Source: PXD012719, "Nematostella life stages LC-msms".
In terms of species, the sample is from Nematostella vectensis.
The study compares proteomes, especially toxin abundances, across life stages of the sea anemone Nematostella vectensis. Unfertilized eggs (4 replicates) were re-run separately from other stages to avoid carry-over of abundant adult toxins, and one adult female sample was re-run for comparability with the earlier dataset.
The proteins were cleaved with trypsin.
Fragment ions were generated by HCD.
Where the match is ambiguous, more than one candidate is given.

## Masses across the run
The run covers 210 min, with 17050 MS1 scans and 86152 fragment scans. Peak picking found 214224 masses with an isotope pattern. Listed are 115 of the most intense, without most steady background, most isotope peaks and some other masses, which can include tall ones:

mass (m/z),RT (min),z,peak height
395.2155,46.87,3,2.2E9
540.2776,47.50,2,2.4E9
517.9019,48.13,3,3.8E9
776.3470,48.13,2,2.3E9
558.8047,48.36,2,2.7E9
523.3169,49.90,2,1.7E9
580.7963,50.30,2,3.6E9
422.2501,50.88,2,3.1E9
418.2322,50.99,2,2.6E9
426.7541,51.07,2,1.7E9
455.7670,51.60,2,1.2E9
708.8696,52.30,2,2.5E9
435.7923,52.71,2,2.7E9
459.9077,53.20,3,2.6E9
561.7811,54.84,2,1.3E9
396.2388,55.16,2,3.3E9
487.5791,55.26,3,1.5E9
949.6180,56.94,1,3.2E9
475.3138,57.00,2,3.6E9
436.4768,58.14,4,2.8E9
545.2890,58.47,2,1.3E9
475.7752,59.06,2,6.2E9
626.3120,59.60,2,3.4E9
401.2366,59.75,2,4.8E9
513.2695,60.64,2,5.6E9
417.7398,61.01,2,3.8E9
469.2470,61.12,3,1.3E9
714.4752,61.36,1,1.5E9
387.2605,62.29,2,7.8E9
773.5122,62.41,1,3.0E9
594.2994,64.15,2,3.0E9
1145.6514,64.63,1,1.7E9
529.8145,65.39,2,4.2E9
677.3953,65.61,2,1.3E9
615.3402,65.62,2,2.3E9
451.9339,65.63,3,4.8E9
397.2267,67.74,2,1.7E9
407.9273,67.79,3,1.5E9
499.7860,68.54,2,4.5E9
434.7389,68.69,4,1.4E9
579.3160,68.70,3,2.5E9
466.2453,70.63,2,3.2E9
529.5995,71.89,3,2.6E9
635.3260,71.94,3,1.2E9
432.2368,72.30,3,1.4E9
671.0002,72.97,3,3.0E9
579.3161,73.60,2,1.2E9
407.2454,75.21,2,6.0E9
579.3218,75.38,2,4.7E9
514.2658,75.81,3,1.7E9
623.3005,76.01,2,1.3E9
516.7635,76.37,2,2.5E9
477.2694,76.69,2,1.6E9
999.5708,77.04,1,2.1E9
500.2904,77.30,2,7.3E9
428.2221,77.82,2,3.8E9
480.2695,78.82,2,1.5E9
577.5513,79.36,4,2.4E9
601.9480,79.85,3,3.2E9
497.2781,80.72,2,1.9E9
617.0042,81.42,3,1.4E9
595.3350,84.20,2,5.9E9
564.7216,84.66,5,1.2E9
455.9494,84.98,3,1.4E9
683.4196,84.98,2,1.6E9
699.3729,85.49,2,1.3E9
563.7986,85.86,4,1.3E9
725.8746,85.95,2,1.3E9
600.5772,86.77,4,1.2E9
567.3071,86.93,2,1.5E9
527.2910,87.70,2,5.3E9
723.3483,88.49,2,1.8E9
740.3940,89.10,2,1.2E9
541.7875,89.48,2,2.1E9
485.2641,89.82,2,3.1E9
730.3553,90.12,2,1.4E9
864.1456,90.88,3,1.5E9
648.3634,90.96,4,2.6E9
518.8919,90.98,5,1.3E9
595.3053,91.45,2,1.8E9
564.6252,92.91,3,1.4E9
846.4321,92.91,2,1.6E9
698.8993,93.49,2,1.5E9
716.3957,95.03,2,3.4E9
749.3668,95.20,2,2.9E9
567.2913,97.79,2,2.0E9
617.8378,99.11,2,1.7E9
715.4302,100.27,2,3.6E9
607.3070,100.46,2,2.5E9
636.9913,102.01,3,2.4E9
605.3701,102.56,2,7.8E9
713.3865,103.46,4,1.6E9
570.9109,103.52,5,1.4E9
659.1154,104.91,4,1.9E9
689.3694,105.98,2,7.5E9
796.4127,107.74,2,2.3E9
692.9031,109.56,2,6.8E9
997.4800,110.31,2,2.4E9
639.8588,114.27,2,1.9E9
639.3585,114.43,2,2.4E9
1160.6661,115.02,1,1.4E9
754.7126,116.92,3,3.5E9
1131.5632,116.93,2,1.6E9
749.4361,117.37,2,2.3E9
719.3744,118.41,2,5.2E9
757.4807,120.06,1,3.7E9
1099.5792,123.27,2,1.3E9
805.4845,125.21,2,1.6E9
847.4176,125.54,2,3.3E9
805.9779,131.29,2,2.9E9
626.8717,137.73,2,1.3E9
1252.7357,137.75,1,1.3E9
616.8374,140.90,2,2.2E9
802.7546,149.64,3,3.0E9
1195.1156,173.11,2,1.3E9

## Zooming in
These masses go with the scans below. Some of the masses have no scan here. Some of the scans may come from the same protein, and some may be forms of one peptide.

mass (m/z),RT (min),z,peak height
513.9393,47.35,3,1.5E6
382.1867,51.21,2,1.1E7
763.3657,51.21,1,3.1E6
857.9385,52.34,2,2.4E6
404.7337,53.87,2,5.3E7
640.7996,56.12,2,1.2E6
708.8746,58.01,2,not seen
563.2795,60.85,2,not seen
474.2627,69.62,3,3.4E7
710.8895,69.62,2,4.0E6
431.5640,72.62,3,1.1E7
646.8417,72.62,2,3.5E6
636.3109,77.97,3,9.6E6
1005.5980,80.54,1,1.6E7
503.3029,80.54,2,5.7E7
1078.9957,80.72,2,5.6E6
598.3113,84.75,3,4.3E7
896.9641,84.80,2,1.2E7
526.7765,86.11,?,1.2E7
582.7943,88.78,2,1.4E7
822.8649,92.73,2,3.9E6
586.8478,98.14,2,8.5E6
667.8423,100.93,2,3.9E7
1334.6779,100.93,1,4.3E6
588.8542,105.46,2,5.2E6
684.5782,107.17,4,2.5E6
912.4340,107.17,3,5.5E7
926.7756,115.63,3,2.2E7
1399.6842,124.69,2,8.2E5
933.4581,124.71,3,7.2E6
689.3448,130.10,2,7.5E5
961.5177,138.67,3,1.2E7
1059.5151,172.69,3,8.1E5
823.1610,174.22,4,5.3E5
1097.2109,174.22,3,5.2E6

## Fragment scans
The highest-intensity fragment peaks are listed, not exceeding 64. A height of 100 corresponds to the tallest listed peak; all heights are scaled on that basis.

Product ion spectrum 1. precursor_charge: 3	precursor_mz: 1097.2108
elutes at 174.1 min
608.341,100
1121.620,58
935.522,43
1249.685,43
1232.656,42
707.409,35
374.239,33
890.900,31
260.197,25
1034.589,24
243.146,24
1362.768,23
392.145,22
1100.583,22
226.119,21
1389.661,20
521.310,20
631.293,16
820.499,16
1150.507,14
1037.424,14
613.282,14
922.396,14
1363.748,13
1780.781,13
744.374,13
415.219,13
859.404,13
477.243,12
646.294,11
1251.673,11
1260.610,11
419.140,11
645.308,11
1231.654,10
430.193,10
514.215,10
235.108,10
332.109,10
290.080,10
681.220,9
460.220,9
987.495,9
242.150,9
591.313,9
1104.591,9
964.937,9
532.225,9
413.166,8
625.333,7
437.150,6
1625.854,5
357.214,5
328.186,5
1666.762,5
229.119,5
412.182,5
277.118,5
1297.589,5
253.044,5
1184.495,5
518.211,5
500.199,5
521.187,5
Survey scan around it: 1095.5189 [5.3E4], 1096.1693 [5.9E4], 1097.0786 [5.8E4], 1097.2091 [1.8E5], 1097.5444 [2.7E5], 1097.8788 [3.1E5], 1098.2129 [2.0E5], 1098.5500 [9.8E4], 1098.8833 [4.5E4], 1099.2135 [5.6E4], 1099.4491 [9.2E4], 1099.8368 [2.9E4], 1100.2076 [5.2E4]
Best hit: VSTDDLIDKLC[+57.0215]EFEDFIQSVDIVSFNKI 99%
Labelled peaks: [(608.34, "y5"), (1121.62, "y10"), (935.52, "y8"), (1249.69, "y11"), (1232.66, "y11-NH3"), (707.41, "y6"), (374.24, "y3"), (890.90, "b15^2"), (260.20, "y2"), (1034.59, "y9"), (243.15, "int. NK"), (1362.77, "y12"), (392.15, "int. FED"), (1100.58, "b10"), (1389.66, "b12"), (521.31, "y4"), (631.29, "b6"), (820.50, "y7"), (613.28, "b6-H2O"), (1780.78, "b15"), (744.37, "b7"), (415.22, "int. SVDI"), (859.40, "b8"), (477.24, "int. SFNK"), (1260.61, "b11"), (419.14, "int. STDD"), (1231.65, "y11-H2O"), (430.19, "int. QSVD"), (235.11, "int. SF"), (332.11, "int. TDD"), (290.08, "int. C[+57.0215]E"), (987.50, "b9"), (242.15, "int. IQ"), (591.31, "y5-NH3"), (1104.59, "y10-NH3"), (625.33, "y11^2"), (437.15, "int. C[+57.0215]EF"), (357.21, "y3-NH3"), (328.19, "int. VDI"), (229.12, "int. DL"), (277.12, "int. EF"), (518.21, "b5"), (500.20, "b5-H2O"), (521.19, "int. EFED")]

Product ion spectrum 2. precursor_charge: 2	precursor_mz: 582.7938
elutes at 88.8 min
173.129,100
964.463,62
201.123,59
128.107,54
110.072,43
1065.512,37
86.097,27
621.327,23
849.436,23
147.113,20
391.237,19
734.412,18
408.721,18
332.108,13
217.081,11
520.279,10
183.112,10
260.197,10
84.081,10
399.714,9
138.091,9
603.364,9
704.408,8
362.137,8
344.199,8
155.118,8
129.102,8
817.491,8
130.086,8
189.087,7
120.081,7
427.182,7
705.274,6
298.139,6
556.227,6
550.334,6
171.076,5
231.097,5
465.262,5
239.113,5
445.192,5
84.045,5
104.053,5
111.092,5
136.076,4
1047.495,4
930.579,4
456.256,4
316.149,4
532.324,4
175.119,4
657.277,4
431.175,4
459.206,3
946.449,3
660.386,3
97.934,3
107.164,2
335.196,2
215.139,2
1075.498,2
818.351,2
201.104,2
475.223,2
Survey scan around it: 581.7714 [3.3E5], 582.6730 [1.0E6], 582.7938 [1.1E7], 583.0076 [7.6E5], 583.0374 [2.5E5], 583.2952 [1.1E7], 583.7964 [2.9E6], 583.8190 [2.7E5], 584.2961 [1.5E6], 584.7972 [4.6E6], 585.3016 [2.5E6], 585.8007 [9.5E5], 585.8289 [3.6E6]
Best hit: VTDDLTEMLK 99%
Labelled peaks: [(173.13, "a2"), (964.46, "y8"), (201.12, "b2"), (1065.51, "y9"), (86.10, "immonium L/I"), (621.33, "y5"), (849.44, "y7"), (147.11, "y1"), (391.24, "y3"), (734.41, "y6"), (332.11, "int. TDD"), (217.08, "int. TD"), (520.28, "y4"), (183.11, "b2-H2O"), (260.20, "y2"), (84.08, "immonium K-NH3"), (362.14, "int. TEM"), (129.10, "y1-H2O"), (130.09, "y1-NH3"), (189.09, "int. TD-CO"), (298.14, "b3-H2O"), (231.10, "int. TE"), (445.19, "int. TDDL"), (84.05, "immonium E-H2O"), (104.05, "immonium M"), (1047.50, "y9-H2O"), (316.15, "b3"), (431.18, "b4"), (459.21, "int. DLTE"), (946.45, "y8-H2O"), (215.14, "int. LT"), (475.22, "int. LTEM")]

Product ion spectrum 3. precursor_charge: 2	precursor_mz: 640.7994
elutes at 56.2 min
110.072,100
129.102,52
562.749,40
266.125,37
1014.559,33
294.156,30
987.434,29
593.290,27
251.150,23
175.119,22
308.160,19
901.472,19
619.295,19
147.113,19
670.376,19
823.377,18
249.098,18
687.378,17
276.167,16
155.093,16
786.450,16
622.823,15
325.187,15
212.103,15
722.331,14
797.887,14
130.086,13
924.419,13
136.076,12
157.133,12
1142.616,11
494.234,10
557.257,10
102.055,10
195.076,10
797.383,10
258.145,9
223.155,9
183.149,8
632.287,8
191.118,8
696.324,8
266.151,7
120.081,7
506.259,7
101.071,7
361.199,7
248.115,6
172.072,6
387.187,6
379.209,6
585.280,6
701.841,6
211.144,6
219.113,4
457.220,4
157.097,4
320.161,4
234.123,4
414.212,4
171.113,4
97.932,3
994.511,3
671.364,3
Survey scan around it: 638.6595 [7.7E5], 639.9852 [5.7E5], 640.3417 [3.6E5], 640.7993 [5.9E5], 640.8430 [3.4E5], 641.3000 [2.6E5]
Best hit: [+43.0058]-LHYQYQEEK 90%
Labelled peaks: [(110.07, "immonium H"), (129.10, "a1"), (562.75, "y8^2"), (294.16, "b2"), (987.43, "y7"), (147.11, "y1"), (130.09, "y1-NH3"), (136.08, "immonium Y"), (494.23, "y7^2"), (102.06, "immonium E"), (258.15, "y2-H2O"), (632.29, "prec-NH3^2"), (696.32, "y5"), (101.07, "immonium Q"), (387.19, "y3-H2O"), (585.28, "b4"), (457.22, "b3"), (157.10, "b1")]

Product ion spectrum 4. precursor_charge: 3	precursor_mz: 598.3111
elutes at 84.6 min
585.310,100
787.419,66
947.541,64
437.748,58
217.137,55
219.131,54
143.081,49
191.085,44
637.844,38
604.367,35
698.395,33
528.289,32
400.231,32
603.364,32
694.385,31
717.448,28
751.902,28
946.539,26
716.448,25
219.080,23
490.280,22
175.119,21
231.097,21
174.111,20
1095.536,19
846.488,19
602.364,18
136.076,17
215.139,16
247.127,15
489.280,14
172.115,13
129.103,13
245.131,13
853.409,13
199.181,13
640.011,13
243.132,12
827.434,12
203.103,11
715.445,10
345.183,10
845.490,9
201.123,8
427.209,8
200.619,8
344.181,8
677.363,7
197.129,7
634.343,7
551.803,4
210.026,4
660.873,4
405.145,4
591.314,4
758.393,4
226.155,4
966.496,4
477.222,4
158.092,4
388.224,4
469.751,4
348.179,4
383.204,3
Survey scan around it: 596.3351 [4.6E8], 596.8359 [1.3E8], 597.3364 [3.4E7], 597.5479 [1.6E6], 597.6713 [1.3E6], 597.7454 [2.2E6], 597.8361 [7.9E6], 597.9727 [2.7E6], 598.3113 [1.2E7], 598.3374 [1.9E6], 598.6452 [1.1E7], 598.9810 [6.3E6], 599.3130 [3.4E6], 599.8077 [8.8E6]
Best hit: PKTTYFDIEIGGAPAGR 99%
Labelled peaks: [(585.31, "y7"), (698.40, "y8"), (528.29, "y6"), (400.23, "y4"), (175.12, "y1"), (1095.54, "b9"), (136.08, "immonium Y"), (853.41, "b7"), (827.43, "y9"), (427.21, "b7^2"), (200.62, "y4^2"), (591.31, "b5"), (226.16, "b2"), (966.50, "b8"), (158.09, "y1-NH3"), (383.20, "y4-NH3")]

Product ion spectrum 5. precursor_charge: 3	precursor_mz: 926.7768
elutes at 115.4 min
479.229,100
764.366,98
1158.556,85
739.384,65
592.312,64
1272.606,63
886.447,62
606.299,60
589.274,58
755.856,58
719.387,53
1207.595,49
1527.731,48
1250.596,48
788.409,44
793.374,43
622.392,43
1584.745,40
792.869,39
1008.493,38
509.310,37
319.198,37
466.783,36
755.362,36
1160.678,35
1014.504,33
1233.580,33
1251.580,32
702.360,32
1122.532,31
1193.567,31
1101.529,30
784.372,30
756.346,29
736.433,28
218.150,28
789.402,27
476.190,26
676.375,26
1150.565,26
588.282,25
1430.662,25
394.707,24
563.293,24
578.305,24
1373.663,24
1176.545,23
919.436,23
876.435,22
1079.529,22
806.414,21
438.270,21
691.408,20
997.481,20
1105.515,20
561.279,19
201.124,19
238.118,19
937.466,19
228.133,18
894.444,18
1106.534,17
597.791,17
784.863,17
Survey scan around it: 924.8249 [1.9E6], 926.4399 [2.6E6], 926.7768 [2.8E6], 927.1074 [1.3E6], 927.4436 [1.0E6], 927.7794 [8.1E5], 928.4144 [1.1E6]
Best hit: HTGPGILS[+27.9949]M[+15.9949]ANAGPGTNGSQFFLC[+57.0215]TAK 85%
Labelled peaks: [(479.23, "y4"), (764.37, "y14^2"), (1158.56, "y10"), (739.38, "y6"), (592.31, "y5"), (1272.61, "y11"), (886.45, "y7"), (589.27, "b12-NH3^2"), (755.86, "y14-NH3^2"), (1527.73, "y14"), (793.37, "y15^2 13C"), (1584.75, "y15"), (792.87, "y15^2"), (319.20, "y3"), (755.36, "y14-H2O^2"), (1014.50, "y8"), (1233.58, "b13-H2O"), (1251.58, "b13"), (1193.57, "y23^2"), (1101.53, "y9"), (784.37, "y15-NH3^2"), (218.15, "y2"), (676.38, "b7"), (1430.66, "y13"), (563.29, "b6"), (1373.66, "y12"), (1176.55, "b12-H2O"), (997.48, "y8-NH3"), (1105.52, "b11-H2O"), (201.12, "y2-NH3"), (597.79, "b12^2")]

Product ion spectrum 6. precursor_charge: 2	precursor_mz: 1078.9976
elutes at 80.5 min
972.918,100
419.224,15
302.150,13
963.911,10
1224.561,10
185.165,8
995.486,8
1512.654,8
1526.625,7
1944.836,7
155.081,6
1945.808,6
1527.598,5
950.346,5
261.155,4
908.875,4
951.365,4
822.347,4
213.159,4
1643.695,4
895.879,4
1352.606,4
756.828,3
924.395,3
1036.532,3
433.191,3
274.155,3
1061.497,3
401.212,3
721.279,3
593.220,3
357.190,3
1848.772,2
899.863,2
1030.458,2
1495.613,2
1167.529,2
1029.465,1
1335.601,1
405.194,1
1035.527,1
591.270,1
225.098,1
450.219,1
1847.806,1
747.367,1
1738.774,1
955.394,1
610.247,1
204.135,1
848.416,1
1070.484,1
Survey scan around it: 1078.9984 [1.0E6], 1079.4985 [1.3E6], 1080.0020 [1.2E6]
Best hit: VIPGFMC[+57.0215]QGGDFTRGDGTGGK 99%
Labelled peaks: [(972.92, "y19^2"), (419.22, "y5"), (302.15, "int. PGF"), (963.91, "y19-H2O^2"), (1224.56, "y13"), (185.17, "a2"), (995.49, "y10"), (1512.65, "y15"), (1944.84, "y19"), (155.08, "int. PG"), (261.16, "y3"), (822.35, "y16^2"), (213.16, "b2"), (1643.70, "y16"), (895.88, "y17^2"), (1352.61, "y14"), (756.83, "y15^2"), (924.40, "y18^2"), (433.19, "int. PGFM"), (401.21, "y5-H2O"), (721.28, "int. PGFMC[+57.0215]Q"), (593.22, "int. PGFMC[+57.0215]"), (1030.46, "b10-NH3"), (1495.61, "y15-NH3"), (1167.53, "y12"), (1029.47, "y20^2"), (1335.60, "y14-NH3"), (591.27, "y7"), (1847.81, "y18"), (747.37, "y8"), (1738.77, "b16"), (204.14, "y2"), (848.42, "y9"), (1070.48, "prec-NH3^2")]

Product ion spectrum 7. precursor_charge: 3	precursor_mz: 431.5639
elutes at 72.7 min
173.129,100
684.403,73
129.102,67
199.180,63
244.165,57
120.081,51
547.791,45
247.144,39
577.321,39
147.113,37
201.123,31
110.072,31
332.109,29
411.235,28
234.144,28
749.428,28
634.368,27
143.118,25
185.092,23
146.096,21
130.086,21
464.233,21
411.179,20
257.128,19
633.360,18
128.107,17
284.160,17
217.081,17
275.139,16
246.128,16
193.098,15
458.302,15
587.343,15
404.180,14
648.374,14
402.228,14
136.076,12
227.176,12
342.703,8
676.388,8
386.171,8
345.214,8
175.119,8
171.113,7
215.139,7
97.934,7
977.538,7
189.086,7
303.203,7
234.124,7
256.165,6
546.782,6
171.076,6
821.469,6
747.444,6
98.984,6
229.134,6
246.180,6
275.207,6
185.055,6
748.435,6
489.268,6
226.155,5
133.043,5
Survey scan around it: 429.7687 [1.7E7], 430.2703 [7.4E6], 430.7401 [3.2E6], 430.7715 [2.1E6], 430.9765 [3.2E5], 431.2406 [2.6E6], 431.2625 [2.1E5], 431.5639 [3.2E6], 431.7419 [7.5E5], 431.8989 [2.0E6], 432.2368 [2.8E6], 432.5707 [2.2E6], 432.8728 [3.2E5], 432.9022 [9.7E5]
Relative to scan 2, the neutral mass is about 128.10 Da heavier. The peaks in common include scan 2's b2 and y1. Shifted by that mass: that scan's y4 to 648.37 (y5 here), y5 to 749.43 (y6 here), y7 to 977.54 (y8 here).
Best hit: VTDDLTEMLKK 99%
Labelled peaks: [(173.13, "a2"), (129.10, "y1-H2O"), (147.11, "y1"), (201.12, "b2"), (749.43, "y6"), (130.09, "y1-NH3"), (648.37, "y5"), (977.54, "y8"), (546.78, "y9^2"), (275.21, "y2"), (489.27, "y8^2")]

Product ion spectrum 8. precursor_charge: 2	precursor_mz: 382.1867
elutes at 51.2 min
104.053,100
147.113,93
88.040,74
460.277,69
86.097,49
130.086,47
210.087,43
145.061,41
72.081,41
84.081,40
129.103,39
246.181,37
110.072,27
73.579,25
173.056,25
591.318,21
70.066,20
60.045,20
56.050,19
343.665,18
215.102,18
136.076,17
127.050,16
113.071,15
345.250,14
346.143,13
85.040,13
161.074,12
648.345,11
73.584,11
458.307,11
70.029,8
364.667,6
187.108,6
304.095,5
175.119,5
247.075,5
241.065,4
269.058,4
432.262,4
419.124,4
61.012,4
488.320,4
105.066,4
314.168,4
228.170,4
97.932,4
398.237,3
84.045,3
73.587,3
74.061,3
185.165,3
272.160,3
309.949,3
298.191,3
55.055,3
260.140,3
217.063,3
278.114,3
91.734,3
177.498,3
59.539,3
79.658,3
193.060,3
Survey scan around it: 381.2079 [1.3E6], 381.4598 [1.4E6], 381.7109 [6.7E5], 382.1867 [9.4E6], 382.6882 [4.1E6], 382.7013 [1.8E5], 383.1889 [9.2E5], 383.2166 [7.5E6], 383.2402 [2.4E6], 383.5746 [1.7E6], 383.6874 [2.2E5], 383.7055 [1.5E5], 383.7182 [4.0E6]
Best hit: DGMDVVK 99%
Labelled peaks: [(104.05, "immonium M"), (147.11, "y1"), (88.04, "a1"), (460.28, "y4"), (130.09, "y1-NH3"), (145.06, "a2"), (72.08, "immonium V"), (84.08, "immonium K-NH3"), (129.10, "y1-H2O"), (246.18, "y2"), (173.06, "b2"), (591.32, "y5"), (215.10, "int. DV"), (345.25, "y3"), (346.14, "int. MDV"), (648.35, "y6"), (187.11, "int. DV-CO"), (304.10, "b3"), (247.08, "int. MD"), (419.12, "b4"), (228.17, "y2-H2O")]

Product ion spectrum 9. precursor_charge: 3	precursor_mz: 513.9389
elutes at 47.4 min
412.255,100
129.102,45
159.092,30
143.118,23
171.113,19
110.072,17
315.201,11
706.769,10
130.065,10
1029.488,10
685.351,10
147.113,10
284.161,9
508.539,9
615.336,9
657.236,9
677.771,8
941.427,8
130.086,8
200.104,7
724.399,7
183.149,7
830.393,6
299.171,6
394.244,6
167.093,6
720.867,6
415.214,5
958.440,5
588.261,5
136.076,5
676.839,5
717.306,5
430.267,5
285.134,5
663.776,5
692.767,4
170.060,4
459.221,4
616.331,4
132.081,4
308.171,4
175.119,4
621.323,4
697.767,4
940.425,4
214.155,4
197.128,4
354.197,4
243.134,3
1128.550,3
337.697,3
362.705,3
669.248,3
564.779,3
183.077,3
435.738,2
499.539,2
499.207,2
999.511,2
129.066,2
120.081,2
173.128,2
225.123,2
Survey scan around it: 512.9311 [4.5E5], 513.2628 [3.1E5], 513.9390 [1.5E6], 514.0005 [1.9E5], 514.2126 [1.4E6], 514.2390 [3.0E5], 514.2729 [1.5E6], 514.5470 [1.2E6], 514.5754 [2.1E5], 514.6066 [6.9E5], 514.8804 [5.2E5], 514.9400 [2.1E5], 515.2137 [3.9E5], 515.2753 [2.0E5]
Best hit: VAQLEEGKSADPPAK 99%
Labelled peaks: [(412.26, "b4"), (129.10, "y1-H2O"), (143.12, "a2"), (171.11, "b2"), (315.20, "y3"), (685.35, "y7"), (147.11, "y1"), (130.09, "y1-NH3"), (200.10, "int. AQ"), (299.17, "b3"), (394.24, "b4-H2O"), (720.87, "y14^2"), (676.84, "y13-NH3^2"), (621.32, "y12^2"), (243.13, "int. LE"), (1128.55, "b11"), (564.78, "b11^2"), (435.74, "y9^2"), (999.51, "y10"), (225.12, "int. LE-H2O")]

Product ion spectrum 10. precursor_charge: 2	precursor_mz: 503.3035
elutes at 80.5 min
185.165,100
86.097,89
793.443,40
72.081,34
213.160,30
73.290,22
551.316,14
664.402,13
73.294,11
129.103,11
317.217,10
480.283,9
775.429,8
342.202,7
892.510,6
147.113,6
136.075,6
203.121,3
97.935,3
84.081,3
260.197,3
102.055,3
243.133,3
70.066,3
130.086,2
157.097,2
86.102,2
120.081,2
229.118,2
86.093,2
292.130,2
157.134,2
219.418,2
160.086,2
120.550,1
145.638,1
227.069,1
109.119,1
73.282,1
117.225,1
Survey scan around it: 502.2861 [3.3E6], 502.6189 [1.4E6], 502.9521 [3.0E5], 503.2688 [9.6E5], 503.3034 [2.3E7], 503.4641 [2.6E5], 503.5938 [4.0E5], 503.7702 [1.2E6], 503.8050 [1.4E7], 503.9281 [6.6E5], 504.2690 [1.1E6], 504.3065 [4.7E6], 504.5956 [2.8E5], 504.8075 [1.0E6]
Best hit: LVEIAYGLK 99%
Labelled peaks: [(185.17, "a2"), (86.10, "immonium L/I"), (793.44, "y7"), (72.08, "immonium V"), (213.16, "b2"), (551.32, "y5"), (664.40, "y6"), (129.10, "y1-H2O"), (317.22, "y3"), (480.28, "y4"), (775.43, "y7-H2O"), (342.20, "b3"), (892.51, "y8"), (147.11, "y1"), (136.08, "immonium Y"), (84.08, "immonium K-NH3"), (260.20, "y2"), (102.06, "immonium E"), (243.13, "int. EI"), (130.09, "y1-NH3"), (229.12, "int. VE"), (292.13, "int. AYG")]

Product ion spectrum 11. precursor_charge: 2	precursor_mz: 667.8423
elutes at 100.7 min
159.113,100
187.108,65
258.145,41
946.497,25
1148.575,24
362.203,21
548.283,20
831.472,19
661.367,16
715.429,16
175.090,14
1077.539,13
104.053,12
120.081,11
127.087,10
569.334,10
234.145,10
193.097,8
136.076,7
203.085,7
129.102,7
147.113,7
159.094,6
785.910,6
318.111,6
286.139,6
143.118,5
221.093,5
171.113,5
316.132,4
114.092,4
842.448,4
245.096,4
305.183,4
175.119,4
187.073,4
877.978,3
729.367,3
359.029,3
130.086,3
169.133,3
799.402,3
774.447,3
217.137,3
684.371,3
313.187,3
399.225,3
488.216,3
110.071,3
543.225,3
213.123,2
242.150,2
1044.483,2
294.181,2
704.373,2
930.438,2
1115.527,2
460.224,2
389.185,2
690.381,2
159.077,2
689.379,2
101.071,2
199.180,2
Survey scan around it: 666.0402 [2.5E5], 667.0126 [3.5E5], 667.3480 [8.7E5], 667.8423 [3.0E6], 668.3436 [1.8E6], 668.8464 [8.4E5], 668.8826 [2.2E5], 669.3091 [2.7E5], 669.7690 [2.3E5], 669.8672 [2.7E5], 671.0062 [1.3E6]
Best hit: SVAMDGLLWGASK 99%
Labelled peaks: [(159.11, "a2"), (187.11, "b2"), (258.15, "b3"), (946.50, "y9"), (1148.58, "y11"), (362.20, "y4"), (548.28, "y5"), (831.47, "y8"), (661.37, "y6"), (175.09, "int. AM-CO"), (1077.54, "y10"), (104.05, "immonium M"), (234.15, "y2"), (203.09, "int. AM"), (129.10, "y1-H2O"), (147.11, "y1"), (159.09, "immonium W"), (318.11, "int. AMD"), (286.14, "int. DGL"), (143.12, "int. VA-CO"), (171.11, "int. VA"), (305.18, "y3"), (130.09, "y1-NH3"), (774.45, "y7"), (399.23, "int. DGLL"), (543.23, "b6-H2O"), (389.19, "b4"), (159.08, "int. AS")]

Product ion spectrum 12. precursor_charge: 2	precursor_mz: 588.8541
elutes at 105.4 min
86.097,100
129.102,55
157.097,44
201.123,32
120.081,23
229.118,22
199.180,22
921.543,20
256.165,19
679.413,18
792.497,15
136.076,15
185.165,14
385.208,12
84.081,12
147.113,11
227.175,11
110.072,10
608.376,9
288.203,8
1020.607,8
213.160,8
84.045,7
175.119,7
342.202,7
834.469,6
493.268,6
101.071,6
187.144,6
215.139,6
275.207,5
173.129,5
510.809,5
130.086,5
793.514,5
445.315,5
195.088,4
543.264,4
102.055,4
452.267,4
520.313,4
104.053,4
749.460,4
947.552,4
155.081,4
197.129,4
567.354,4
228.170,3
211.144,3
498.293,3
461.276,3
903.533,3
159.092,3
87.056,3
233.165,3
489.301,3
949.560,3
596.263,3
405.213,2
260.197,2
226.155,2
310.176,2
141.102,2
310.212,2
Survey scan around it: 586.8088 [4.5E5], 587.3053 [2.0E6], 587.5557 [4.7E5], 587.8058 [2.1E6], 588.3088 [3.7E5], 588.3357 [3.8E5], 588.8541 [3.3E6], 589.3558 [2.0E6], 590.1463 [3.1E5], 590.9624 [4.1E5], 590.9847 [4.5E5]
Best hit: [+43.0058]-LVEIAYGLKK 85%
Labelled peaks: [(86.10, "immonium L/I"), (129.10, "a1"), (157.10, "b1"), (201.12, "int. VE-CO"), (229.12, "int. VE"), (921.54, "y8"), (256.17, "b2"), (679.41, "y6"), (792.50, "y7"), (136.08, "immonium Y"), (385.21, "b3"), (84.08, "immonium K-NH3"), (147.11, "y1"), (608.38, "y5"), (1020.61, "y9"), (84.05, "immonium E-H2O"), (342.20, "int. VEI"), (275.21, "y2"), (510.81, "y9^2"), (130.09, "y1-NH3"), (445.32, "y4"), (102.06, "immonium E"), (452.27, "y8-H2O^2"), (228.17, "a2"), (498.29, "b4"), (461.28, "y8^2"), (903.53, "y8-H2O"), (405.21, "int. IAYG")]

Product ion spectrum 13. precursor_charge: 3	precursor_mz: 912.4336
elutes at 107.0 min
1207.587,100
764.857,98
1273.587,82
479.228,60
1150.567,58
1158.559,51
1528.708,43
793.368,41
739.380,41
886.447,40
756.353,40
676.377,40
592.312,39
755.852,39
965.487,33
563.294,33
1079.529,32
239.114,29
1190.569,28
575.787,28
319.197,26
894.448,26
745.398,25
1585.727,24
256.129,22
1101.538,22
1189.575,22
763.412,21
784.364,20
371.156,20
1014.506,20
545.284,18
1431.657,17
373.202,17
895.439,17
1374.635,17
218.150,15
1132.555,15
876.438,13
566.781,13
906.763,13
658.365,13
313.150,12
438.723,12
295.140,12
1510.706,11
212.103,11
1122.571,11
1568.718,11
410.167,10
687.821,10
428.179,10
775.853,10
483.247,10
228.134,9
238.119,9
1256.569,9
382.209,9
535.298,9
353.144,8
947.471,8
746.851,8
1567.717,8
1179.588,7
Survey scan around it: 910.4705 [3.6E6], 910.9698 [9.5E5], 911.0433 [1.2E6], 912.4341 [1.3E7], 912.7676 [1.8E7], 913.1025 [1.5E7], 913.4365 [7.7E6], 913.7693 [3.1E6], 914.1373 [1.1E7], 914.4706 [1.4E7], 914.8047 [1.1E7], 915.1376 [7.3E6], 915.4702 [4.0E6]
Compared with scan 5, this peptide measures about 43.03 Da lighter. Recurring here: scan 5's y3, y4, y5, y6, y7, y8, y9 and y10.
Best hit: HTGPGILSMANAGPGTN[+0.9840]GSQFFLC[+57.0215]TAK 99%
Labelled peaks: [(1207.59, "b13"), (764.86, "y14^2"), (1273.59, "y11"), (479.23, "y4"), (1150.57, "b12"), (1158.56, "y10"), (1528.71, "y14"), (793.37, "y15^2"), (739.38, "y6"), (886.45, "y7"), (756.35, "y14-H2O^2 13C"), (676.38, "b7"), (592.31, "y5"), (755.85, "y14-H2O^2"), (965.49, "b10"), (563.29, "b6"), (1079.53, "b11"), (239.11, "b2"), (1190.57, "b13-NH3"), (575.79, "b12^2"), (319.20, "y3"), (894.45, "b9"), (745.40, "b8-H2O"), (1585.73, "y15"), (256.13, "int. TGP"), (1101.54, "y9"), (1189.58, "b13-H2O"), (763.41, "b8"), (784.36, "y15-H2O^2"), (371.16, "int. PGTN[+0.9840]"), (1014.51, "y8"), (545.28, "b6-H2O"), (1431.66, "y13"), (373.20, "b8-H2O^2"), (1374.64, "y12"), (218.15, "y2"), (1132.56, "b12-H2O"), (876.44, "b9-H2O"), (566.78, "b12-H2O^2"), (906.76, "prec-NH3^3"), (658.37, "b7-H2O"), (313.15, "int. TGPG"), (438.72, "b9-H2O^2"), (1510.71, "y14-H2O"), (212.10, "int. GPG"), (1122.57, "a12"), (1568.72, "y15-H2O 13C"), (687.82, "y12^2"), (428.18, "int. PGTN[+0.9840]G"), (483.25, "b10^2"), (238.12, "int. TGP-H2O"), (1256.57, "y11-NH3"), (382.21, "b8^2"), (535.30, "a6"), (947.47, "b10-H2O"), (1567.72, "y15-H2O"), (1179.59, "a13")]

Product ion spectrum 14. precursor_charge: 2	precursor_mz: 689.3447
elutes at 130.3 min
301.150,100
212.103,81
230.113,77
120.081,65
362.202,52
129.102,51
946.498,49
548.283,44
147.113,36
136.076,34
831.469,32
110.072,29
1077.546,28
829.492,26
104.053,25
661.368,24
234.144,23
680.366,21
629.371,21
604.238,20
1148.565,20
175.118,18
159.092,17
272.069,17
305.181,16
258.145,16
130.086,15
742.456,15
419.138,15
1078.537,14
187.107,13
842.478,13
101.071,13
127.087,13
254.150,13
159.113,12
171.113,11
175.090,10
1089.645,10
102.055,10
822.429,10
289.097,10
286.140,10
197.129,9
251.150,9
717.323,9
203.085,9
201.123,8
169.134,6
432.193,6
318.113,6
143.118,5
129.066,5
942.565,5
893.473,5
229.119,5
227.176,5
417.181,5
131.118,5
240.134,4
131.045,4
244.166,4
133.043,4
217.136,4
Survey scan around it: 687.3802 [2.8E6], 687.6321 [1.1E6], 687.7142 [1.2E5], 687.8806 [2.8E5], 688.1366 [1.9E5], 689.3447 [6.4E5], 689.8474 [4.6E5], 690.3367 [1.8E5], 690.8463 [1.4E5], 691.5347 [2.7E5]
Against scan 11, the neutral mass is about 43.00 Da heavier. Recurring here: scan 11's y3, y4, y5, y6, y8, y9, y10 and y11. Shifted by that mass: scan 11's b2 to 230.11, b3 to 301.15, b4 to 432.19.
Best hit: [+43.0058]-SVAMDGLLWGASK 90%
Labelled peaks: [(301.15, "b3"), (212.10, "b2-H2O"), (230.11, "b2"), (362.20, "y4"), (129.10, "y1-H2O"), (946.50, "y9"), (548.28, "y5"), (147.11, "y1"), (831.47, "y8"), (1077.55, "y10"), (104.05, "immonium M"), (661.37, "y6"), (234.14, "y2"), (604.24, "b6"), (1148.57, "y11"), (159.09, "immonium W"), (305.18, "y3"), (130.09, "y1-NH3"), (101.07, "int. GA-CO"), (171.11, "int. VA"), (175.09, "int. AM-CO"), (286.14, "int. DGL"), (717.32, "b7"), (203.09, "int. AM"), (432.19, "b4"), (318.11, "int. AMD"), (143.12, "int. VA-CO"), (129.07, "int. GA"), (227.18, "int. LL"), (417.18, "int. VAMD"), (131.05, "b1")]

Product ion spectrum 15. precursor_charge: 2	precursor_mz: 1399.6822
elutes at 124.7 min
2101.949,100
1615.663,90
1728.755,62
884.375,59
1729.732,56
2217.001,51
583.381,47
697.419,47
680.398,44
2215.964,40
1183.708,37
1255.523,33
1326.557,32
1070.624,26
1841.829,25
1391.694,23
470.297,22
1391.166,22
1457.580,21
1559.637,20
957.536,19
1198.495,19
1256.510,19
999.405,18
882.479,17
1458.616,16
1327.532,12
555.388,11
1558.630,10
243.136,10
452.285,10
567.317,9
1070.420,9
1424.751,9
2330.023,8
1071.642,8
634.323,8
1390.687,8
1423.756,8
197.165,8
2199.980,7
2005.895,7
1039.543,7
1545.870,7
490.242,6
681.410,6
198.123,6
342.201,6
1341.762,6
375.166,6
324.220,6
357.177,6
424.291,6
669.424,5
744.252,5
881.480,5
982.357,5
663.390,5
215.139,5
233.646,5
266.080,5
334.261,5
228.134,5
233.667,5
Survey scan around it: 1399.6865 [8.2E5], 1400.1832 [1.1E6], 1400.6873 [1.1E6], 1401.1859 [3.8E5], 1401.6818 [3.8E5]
Best hit: KVIEINPYLLGTMAGGAADC[+57.0215]SFWER 99%
Labelled peaks: [(2101.95, "y19"), (1615.66, "y15"), (1728.76, "y16"), (884.38, "y6"), (583.38, "b5"), (697.42, "b6"), (680.40, "b6-NH3"), (2215.96, "y20"), (1183.71, "b10"), (1255.52, "y11"), (1326.56, "y12"), (1070.62, "b9"), (1841.83, "y17"), (470.30, "b4"), (1391.17, "prec-NH3^2"), (1457.58, "y13"), (957.54, "b8"), (1198.50, "y10"), (999.41, "y7"), (555.39, "a5"), (1558.63, "y14"), (243.14, "int. IE"), (452.29, "b4-H2O"), (1070.42, "y8"), (1390.69, "prec-H2O^2"), (490.24, "y3"), (342.20, "int. VIE"), (1341.76, "b12"), (375.17, "int. NPY"), (357.18, "int. EIN"), (982.36, "y7-NH3"), (215.14, "int. IE-CO"), (228.13, "int. IN")]

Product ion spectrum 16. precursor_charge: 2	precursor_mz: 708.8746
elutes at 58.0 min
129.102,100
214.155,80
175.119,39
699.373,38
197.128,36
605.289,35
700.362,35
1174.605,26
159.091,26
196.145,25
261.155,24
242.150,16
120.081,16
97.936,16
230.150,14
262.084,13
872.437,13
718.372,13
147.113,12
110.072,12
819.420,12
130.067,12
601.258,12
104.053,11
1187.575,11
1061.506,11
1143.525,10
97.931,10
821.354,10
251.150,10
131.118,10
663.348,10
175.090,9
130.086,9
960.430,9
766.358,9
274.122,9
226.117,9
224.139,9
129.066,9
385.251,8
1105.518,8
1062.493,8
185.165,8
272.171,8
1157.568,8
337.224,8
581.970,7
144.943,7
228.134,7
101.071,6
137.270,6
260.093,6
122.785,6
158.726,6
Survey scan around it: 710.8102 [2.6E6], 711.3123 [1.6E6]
Best hit: QILNQTLGTGENK as its M+1 isotope 85%
Labelled peaks: [(129.10, "y1-H2O"), (214.16, "a2"), (699.37, "prec-H2O^2"), (605.29, "y6"), (700.36, "y7-H2O"), (1174.61, "y11"), (261.16, "y2"), (242.15, "b2"), (718.37, "y7"), (147.11, "y1"), (819.42, "y8"), (130.09, "y1-NH3"), (224.14, "b2-H2O"), (1157.57, "y11-NH3"), (337.22, "b3-H2O"), (101.07, "a1")]

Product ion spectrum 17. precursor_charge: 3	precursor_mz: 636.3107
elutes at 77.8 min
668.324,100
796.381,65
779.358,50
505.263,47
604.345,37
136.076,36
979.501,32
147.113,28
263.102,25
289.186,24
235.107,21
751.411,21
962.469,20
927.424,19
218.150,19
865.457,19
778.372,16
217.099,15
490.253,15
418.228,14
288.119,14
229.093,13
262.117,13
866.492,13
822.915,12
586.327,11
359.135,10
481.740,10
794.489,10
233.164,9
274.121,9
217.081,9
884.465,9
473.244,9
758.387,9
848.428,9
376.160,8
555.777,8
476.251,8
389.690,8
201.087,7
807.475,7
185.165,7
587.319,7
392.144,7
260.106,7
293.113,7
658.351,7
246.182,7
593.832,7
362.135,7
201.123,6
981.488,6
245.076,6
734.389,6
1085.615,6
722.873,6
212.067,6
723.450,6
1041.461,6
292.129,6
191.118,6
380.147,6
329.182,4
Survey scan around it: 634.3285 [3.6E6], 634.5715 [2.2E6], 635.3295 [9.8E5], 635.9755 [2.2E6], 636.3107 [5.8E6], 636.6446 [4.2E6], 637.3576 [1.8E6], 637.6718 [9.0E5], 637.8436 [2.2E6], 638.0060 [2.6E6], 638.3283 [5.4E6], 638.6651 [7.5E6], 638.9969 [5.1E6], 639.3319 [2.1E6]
Best hit: FDEAEETYQAHLAGVVK 99%
Labelled peaks: [(136.08, "immonium Y"), (147.11, "y1"), (263.10, "b2"), (235.11, "a2"), (822.92, "y15^2"), (794.49, "y8"), (758.39, "y14^2"), (392.14, "b3"), (658.35, "y12^2"), (246.18, "y2"), (593.83, "y11^2"), (1085.62, "y10"), (722.87, "y13^2"), (723.45, "y7")]
Likely co-fragmented peptide: KFNTLFNNMQYSEAAK, charge 3, m/z 635.98; its peaks: y2 218.15, y3 289.19, y4 418.23, y5 505.26, b5 604.35, y6 668.32, b6 751.41, y7 796.38, b7 865.46, y8 927.42, b8 979.50, y9 1041.46

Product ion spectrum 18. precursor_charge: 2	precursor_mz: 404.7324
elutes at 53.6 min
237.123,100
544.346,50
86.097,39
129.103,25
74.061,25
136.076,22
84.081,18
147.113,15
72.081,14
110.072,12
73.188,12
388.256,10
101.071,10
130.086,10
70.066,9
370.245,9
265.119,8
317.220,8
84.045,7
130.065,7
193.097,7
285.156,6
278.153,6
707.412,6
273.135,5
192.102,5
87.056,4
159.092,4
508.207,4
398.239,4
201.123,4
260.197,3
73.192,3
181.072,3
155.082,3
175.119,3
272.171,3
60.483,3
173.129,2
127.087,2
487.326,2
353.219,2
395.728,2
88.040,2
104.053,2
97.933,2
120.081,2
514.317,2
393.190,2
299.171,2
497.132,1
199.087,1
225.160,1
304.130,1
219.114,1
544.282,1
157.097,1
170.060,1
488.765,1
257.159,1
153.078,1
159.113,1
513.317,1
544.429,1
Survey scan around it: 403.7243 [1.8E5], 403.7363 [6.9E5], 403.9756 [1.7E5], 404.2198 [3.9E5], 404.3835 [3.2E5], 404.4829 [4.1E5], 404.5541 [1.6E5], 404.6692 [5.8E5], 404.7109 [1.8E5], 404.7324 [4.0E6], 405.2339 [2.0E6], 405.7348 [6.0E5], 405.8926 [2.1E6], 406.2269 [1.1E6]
Best hit: TYGVAGLK 99%
Labelled peaks: [(237.12, "a2"), (544.35, "y6"), (86.10, "immonium L/I"), (129.10, "y1-H2O"), (74.06, "a1"), (136.08, "immonium Y"), (84.08, "immonium K-NH3"), (147.11, "y1"), (72.08, "immonium V"), (388.26, "y4"), (130.09, "y1-NH3"), (370.25, "y4-H2O"), (265.12, "b2"), (317.22, "y3"), (285.16, "int. GVAG"), (707.41, "y7"), (260.20, "y2"), (487.33, "y5"), (395.73, "prec-H2O^2"), (304.13, "b3-H2O"), (157.10, "int. GV")]

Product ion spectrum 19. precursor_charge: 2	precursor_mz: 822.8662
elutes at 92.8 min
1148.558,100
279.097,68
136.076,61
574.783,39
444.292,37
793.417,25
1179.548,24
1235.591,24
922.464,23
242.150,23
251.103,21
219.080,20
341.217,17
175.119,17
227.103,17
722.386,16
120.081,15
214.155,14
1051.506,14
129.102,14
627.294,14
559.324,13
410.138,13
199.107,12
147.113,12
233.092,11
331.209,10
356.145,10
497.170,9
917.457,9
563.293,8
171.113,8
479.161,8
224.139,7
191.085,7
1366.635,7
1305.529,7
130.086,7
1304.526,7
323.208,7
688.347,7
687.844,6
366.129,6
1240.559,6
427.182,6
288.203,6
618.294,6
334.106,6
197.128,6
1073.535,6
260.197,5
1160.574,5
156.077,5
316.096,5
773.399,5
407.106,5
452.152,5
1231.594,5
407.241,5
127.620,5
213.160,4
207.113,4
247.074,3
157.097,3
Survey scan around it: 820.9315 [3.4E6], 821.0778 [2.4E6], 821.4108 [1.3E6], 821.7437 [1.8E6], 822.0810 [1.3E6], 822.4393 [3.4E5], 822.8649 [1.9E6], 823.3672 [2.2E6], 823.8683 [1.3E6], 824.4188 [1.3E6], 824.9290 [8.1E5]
Best hit: YDMSPEEAYDLGVR 99%
Labelled peaks: [(1148.56, "y10"), (279.10, "b2"), (136.08, "immonium Y"), (574.78, "y10^2"), (444.29, "y4"), (793.42, "y7"), (1235.59, "y11"), (922.46, "y8"), (251.10, "a2"), (219.08, "int. MS"), (175.12, "y1"), (227.10, "int. PE"), (722.39, "y6"), (1051.51, "y9"), (129.10, "int. GV-CO"), (559.32, "y5"), (410.14, "b3"), (199.11, "int. PE-CO"), (331.21, "y3"), (356.15, "int. PEE"), (497.17, "b4"), (171.11, "int. LG"), (479.16, "b4-H2O"), (191.09, "int. MS-CO"), (1366.64, "y12"), (427.18, "int. PEEA"), (618.29, "y11^2"), (334.11, "int. DMS"), (316.10, "int. DMS-H2O"), (247.07, "int. DM"), (157.10, "int. GV")]

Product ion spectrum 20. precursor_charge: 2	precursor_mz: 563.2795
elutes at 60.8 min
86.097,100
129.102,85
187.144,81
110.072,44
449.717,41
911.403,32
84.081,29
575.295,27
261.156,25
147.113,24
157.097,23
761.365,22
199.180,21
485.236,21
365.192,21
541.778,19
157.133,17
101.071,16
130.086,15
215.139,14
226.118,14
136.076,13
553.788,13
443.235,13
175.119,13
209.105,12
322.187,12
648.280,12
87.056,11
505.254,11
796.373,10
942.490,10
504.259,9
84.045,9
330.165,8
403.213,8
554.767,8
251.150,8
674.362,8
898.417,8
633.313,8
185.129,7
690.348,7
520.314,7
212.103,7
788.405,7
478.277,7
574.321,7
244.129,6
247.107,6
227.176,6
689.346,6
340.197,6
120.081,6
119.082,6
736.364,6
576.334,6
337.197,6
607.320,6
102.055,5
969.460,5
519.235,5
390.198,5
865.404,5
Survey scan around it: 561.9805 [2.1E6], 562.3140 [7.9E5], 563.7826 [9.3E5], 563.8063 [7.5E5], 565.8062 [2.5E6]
Best hit: [+43.0058]-IAHLEEENK 85%
Labelled peaks: [(86.10, "immonium L/I"), (129.10, "a1"), (110.07, "immonium H"), (449.72, "y7^2"), (84.08, "immonium K-NH3"), (261.16, "y2"), (147.11, "y1"), (157.10, "b1"), (761.37, "y6"), (485.24, "y8^2"), (365.19, "b3"), (130.09, "y1-NH3"), (209.11, "int. AH"), (322.19, "int. AHL"), (648.28, "y5"), (87.06, "immonium N"), (84.05, "immonium E-H2O"), (554.77, "prec-NH3^2"), (251.15, "int. HL"), (898.42, "y7"), (478.28, "b4"), (244.13, "y2-NH3"), (736.36, "b6"), (337.20, "a3"), (607.32, "b5"), (102.06, "immonium E"), (969.46, "y8"), (519.24, "y4"), (390.20, "y3"), (865.40, "b7")]

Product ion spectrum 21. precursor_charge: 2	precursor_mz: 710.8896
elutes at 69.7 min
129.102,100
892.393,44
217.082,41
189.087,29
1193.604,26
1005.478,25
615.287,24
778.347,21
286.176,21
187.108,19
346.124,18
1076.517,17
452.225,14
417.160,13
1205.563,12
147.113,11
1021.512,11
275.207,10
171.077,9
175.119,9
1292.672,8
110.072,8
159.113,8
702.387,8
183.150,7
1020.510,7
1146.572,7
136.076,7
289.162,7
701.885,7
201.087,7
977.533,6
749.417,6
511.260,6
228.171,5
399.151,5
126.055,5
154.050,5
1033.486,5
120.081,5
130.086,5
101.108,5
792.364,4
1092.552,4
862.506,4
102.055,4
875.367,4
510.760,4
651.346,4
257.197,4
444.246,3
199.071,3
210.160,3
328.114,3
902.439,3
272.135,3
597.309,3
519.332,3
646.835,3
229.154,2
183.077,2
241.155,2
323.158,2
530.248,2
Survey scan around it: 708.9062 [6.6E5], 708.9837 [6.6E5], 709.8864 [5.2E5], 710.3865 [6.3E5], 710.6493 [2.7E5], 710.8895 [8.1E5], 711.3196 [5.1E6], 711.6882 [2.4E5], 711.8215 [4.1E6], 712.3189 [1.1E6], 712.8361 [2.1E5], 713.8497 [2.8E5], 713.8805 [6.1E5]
Relative to scan 7, the neutral mass is about 128.09 Da heavier. Shared peaks include scan 7's y1, y2, y6 and y8.
Best hit: KVTDDLTEMLKK 99%
Labelled peaks: [(129.10, "y1-H2O"), (1193.60, "y10"), (147.11, "y1"), (275.21, "y2"), (1292.67, "y11"), (702.39, "prec-H2O^2 13C"), (1146.57, "b10"), (701.89, "prec-H2O^2"), (977.53, "y8"), (749.42, "y6"), (228.17, "b2"), (1033.49, "b9"), (130.09, "y1-NH3"), (101.11, "a1"), (1092.55, "y9"), (862.51, "y7"), (102.06, "immonium E"), (257.20, "y2-H2O"), (444.25, "b4"), (210.16, "b2-H2O"), (902.44, "b8"), (597.31, "y10^2"), (519.33, "y4"), (646.84, "y11^2")]

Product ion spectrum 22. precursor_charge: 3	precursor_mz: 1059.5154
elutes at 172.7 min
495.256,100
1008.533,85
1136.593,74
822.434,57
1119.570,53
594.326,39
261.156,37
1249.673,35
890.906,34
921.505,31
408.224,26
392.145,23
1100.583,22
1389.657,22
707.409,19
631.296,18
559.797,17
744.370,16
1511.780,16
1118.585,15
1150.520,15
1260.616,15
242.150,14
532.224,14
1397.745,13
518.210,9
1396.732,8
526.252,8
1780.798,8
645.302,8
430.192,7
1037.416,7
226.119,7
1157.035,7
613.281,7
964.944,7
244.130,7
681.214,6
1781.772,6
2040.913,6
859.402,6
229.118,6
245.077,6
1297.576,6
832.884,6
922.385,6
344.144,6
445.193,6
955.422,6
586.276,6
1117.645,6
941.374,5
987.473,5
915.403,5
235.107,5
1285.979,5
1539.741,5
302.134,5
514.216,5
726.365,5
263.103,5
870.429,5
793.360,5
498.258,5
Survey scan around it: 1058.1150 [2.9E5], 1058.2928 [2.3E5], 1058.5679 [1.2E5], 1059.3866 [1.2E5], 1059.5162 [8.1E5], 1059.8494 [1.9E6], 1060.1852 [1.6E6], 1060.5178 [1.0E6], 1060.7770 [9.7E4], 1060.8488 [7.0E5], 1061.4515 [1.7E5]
Against scan 1, the neutral mass is about 113.09 Da lighter. Recurring here: scan 1's b6, b7, b8, b10, b11, b12, b15 and b15^2. Moved by the same mass: scan 1's y3 to 261.16 (y2 here), y4 to 408.22 (y3 here), y5 to 495.26 (y4 here), y6 to 594.33 (y5 here), y7 to 707.41 (y6 here).
Best hit: VSTDDLIDKLC[+57.0215]EFEDFIQSVDIVSFNK 99%
Labelled peaks: [(495.26, "y4"), (1008.53, "y9"), (1136.59, "y10"), (822.43, "y7"), (1119.57, "y10-NH3"), (594.33, "y5"), (261.16, "y2"), (1249.67, "y11"), (890.91, "b15^2"), (921.51, "y8"), (408.22, "y3"), (392.15, "int. FED"), (1100.58, "b10"), (1389.66, "b12"), (707.41, "y6"), (631.30, "b6"), (559.80, "y10-H2O^2"), (744.37, "b7"), (1511.78, "y13"), (1118.59, "y10-H2O"), (1260.62, "b11"), (242.15, "int. IQ"), (1397.75, "y12 13C"), (518.21, "b5"), (1396.73, "y12"), (1780.80, "b15"), (430.19, "int. QSVD"), (613.28, "b6-H2O"), (244.13, "y2-NH3"), (859.40, "b8"), (229.12, "int. DL"), (245.08, "int. ED"), (344.14, "int. DDL"), (445.19, "int. TDDL"), (955.42, "b16-H2O^2"), (235.11, "int. SF"), (302.13, "int. SVD"), (726.37, "b7-H2O"), (263.10, "int. DF")]

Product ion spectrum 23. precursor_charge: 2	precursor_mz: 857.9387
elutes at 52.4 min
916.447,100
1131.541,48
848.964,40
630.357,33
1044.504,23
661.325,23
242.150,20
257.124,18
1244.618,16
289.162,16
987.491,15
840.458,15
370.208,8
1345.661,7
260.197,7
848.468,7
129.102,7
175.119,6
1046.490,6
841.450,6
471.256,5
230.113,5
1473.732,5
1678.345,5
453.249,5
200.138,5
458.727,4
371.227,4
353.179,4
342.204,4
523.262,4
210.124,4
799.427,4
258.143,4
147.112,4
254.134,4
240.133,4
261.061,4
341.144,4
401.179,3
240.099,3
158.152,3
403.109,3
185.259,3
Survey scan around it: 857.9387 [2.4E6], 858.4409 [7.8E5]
Best hit: IQQTLSGAPGTPNSSTR 99%
Labelled peaks: [(916.45, "y9"), (1131.54, "y12"), (1044.50, "y11"), (661.33, "y6"), (242.15, "b2"), (257.12, "int. QQ"), (1244.62, "y13"), (987.49, "y10"), (370.21, "b3"), (1345.66, "y14"), (175.12, "y1"), (471.26, "b4"), (230.11, "int. QT"), (1473.73, "y15"), (453.25, "b4-H2O"), (458.73, "y9^2"), (353.18, "b3-NH3"), (799.43, "b8"), (258.14, "int. LSG"), (240.13, "int. LSG-H2O")]

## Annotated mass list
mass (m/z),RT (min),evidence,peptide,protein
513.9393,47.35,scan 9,VAQLEEGKSADPPAK,Elongation factor 1-delta (A7SYL3)
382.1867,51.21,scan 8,DGMDVVK,Peptidyl-prolyl cis-trans isomerase (A7SXN2)
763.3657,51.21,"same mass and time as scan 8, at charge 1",DGMDVVK,Peptidyl-prolyl cis-trans isomerase (A7SXN2)
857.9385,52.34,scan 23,IQQTLSGAPGTPNSSTR,Elongation factor 1-delta (A7SYL3)
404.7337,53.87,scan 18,TYGVAGLK,"4-hydroxy-2-oxoglutarate aldolase, mitochondrial (A7RIM3)"
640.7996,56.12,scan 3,[+43.0058]-LHYQYQEEK,Proteasome subunit beta (A7SQV3)
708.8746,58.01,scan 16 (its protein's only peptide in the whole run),QILNQTLGTGENK as its M+1 isotope,Golgi apparatus membrane protein TVP23 homolog (A7SE47) (rests on one peptide)
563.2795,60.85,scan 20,[+43.0058]-IAHLEEENK,Elongation factor 1-delta (A7SYL3)
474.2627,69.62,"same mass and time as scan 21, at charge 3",KVTDDLTEMLKK,Elongation factor 1-delta (A7SYL3)
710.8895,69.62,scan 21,KVTDDLTEMLKK,Elongation factor 1-delta (A7SYL3)
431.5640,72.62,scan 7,VTDDLTEMLKK,Elongation factor 1-delta (A7SYL3)
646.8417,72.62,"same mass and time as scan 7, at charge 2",VTDDLTEMLKK,Elongation factor 1-delta (A7SYL3)
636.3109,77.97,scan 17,FDEAEETYQAHLAGVVK,Elongation factor 1-delta (A7SYL3)
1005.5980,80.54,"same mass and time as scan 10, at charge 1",LVEIAYGLK,Elongation factor 1-delta (A7SYL3)
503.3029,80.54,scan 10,LVEIAYGLK,Elongation factor 1-delta (A7SYL3)
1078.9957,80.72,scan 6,VIPGFMC[+57.0215]QGGDFTRGDGTGGK,Peptidyl-prolyl cis-trans isomerase (A7SXN2)
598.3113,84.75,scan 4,PKTTYFDIEIGGAPAGR,Peptidyl-prolyl cis-trans isomerase (A7SXN2)
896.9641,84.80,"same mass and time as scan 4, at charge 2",PKTTYFDIEIGGAPAGR,Peptidyl-prolyl cis-trans isomerase (A7SXN2)
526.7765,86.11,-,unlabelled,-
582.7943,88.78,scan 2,VTDDLTEMLK,Elongation factor 1-delta (A7SYL3)
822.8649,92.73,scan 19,YDMSPEEAYDLGVR,Proteasome subunit beta (A7SQV3)
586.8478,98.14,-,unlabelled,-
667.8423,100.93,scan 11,SVAMDGLLWGASK,Elongation factor 1-delta (A7SYL3)
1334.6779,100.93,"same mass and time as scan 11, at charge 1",SVAMDGLLWGASK,Elongation factor 1-delta (A7SYL3)
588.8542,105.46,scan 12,[+43.0058]-LVEIAYGLKK,Elongation factor 1-delta (A7SYL3)
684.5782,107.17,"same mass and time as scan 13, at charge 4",HTGPGILSMANAGPGTN[+0.9840]GSQFFLC[+57.0215]TAK,Peptidyl-prolyl cis-trans isomerase (A7SXN2)
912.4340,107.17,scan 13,HTGPGILSMANAGPGTN[+0.9840]GSQFFLC[+57.0215]TAK,Peptidyl-prolyl cis-trans isomerase (A7SXN2)
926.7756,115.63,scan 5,HTGPGILS[+27.9949]M[+15.9949]ANAGPGTNGSQFFLC[+57.0215]TAK,Peptidyl-prolyl cis-trans isomerase (A7SXN2)
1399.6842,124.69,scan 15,KVIEINPYLLGTMAGGAADC[+57.0215]SFWER,Proteasome subunit beta (A7SQV3)
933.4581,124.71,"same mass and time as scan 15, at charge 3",KVIEINPYLLGTMAGGAADC[+57.0215]SFWER,Proteasome subunit beta (A7SQV3)
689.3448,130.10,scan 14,[+43.0058]-SVAMDGLLWGASK,Elongation factor 1-delta (A7SYL3)
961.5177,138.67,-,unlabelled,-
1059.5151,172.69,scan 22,VSTDDLIDKLC[+57.0215]EFEDFIQSVDIVSFNK,Elongation factor 1-delta (A7SYL3)
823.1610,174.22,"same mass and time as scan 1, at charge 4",VSTDDLIDKLC[+57.0215]EFEDFIQSVDIVSFNKI,Elongation factor 1-delta (A7SYL3)
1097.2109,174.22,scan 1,VSTDDLIDKLC[+57.0215]EFEDFIQSVDIVSFNKI,Elongation factor 1-delta (A7SYL3)

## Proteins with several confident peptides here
- Scans 1, 2, 7, 9, 10, 11, 12, 14, 17, 20, 21, 22 and 23: 12 peptides of Elongation factor 1-delta (NEMVEDRAFT_v1g219557, A7SYL3). These scans cover residues 12-28, 49-65, 79-87, 91-102, 107-121, 203-225 and 237-264 of its 264 residues.
- Scans 3, 15 and 19: 3 peptides of Proteasome subunit beta (NEMVEDRAFT_v1g173323, A7SQV3). These scans cover residues 107-131, 219-232 and 269-277 of its 279 residues.
- Scans 4, 5, 6, 8 and 13: 4 peptides of Peptidyl-prolyl cis-trans isomerase (NEMVEDRAFT_v1g237586, A7SXN2). These scans cover residues 2-18, 55-75, 91-117 and 133-139 of its 163 residues.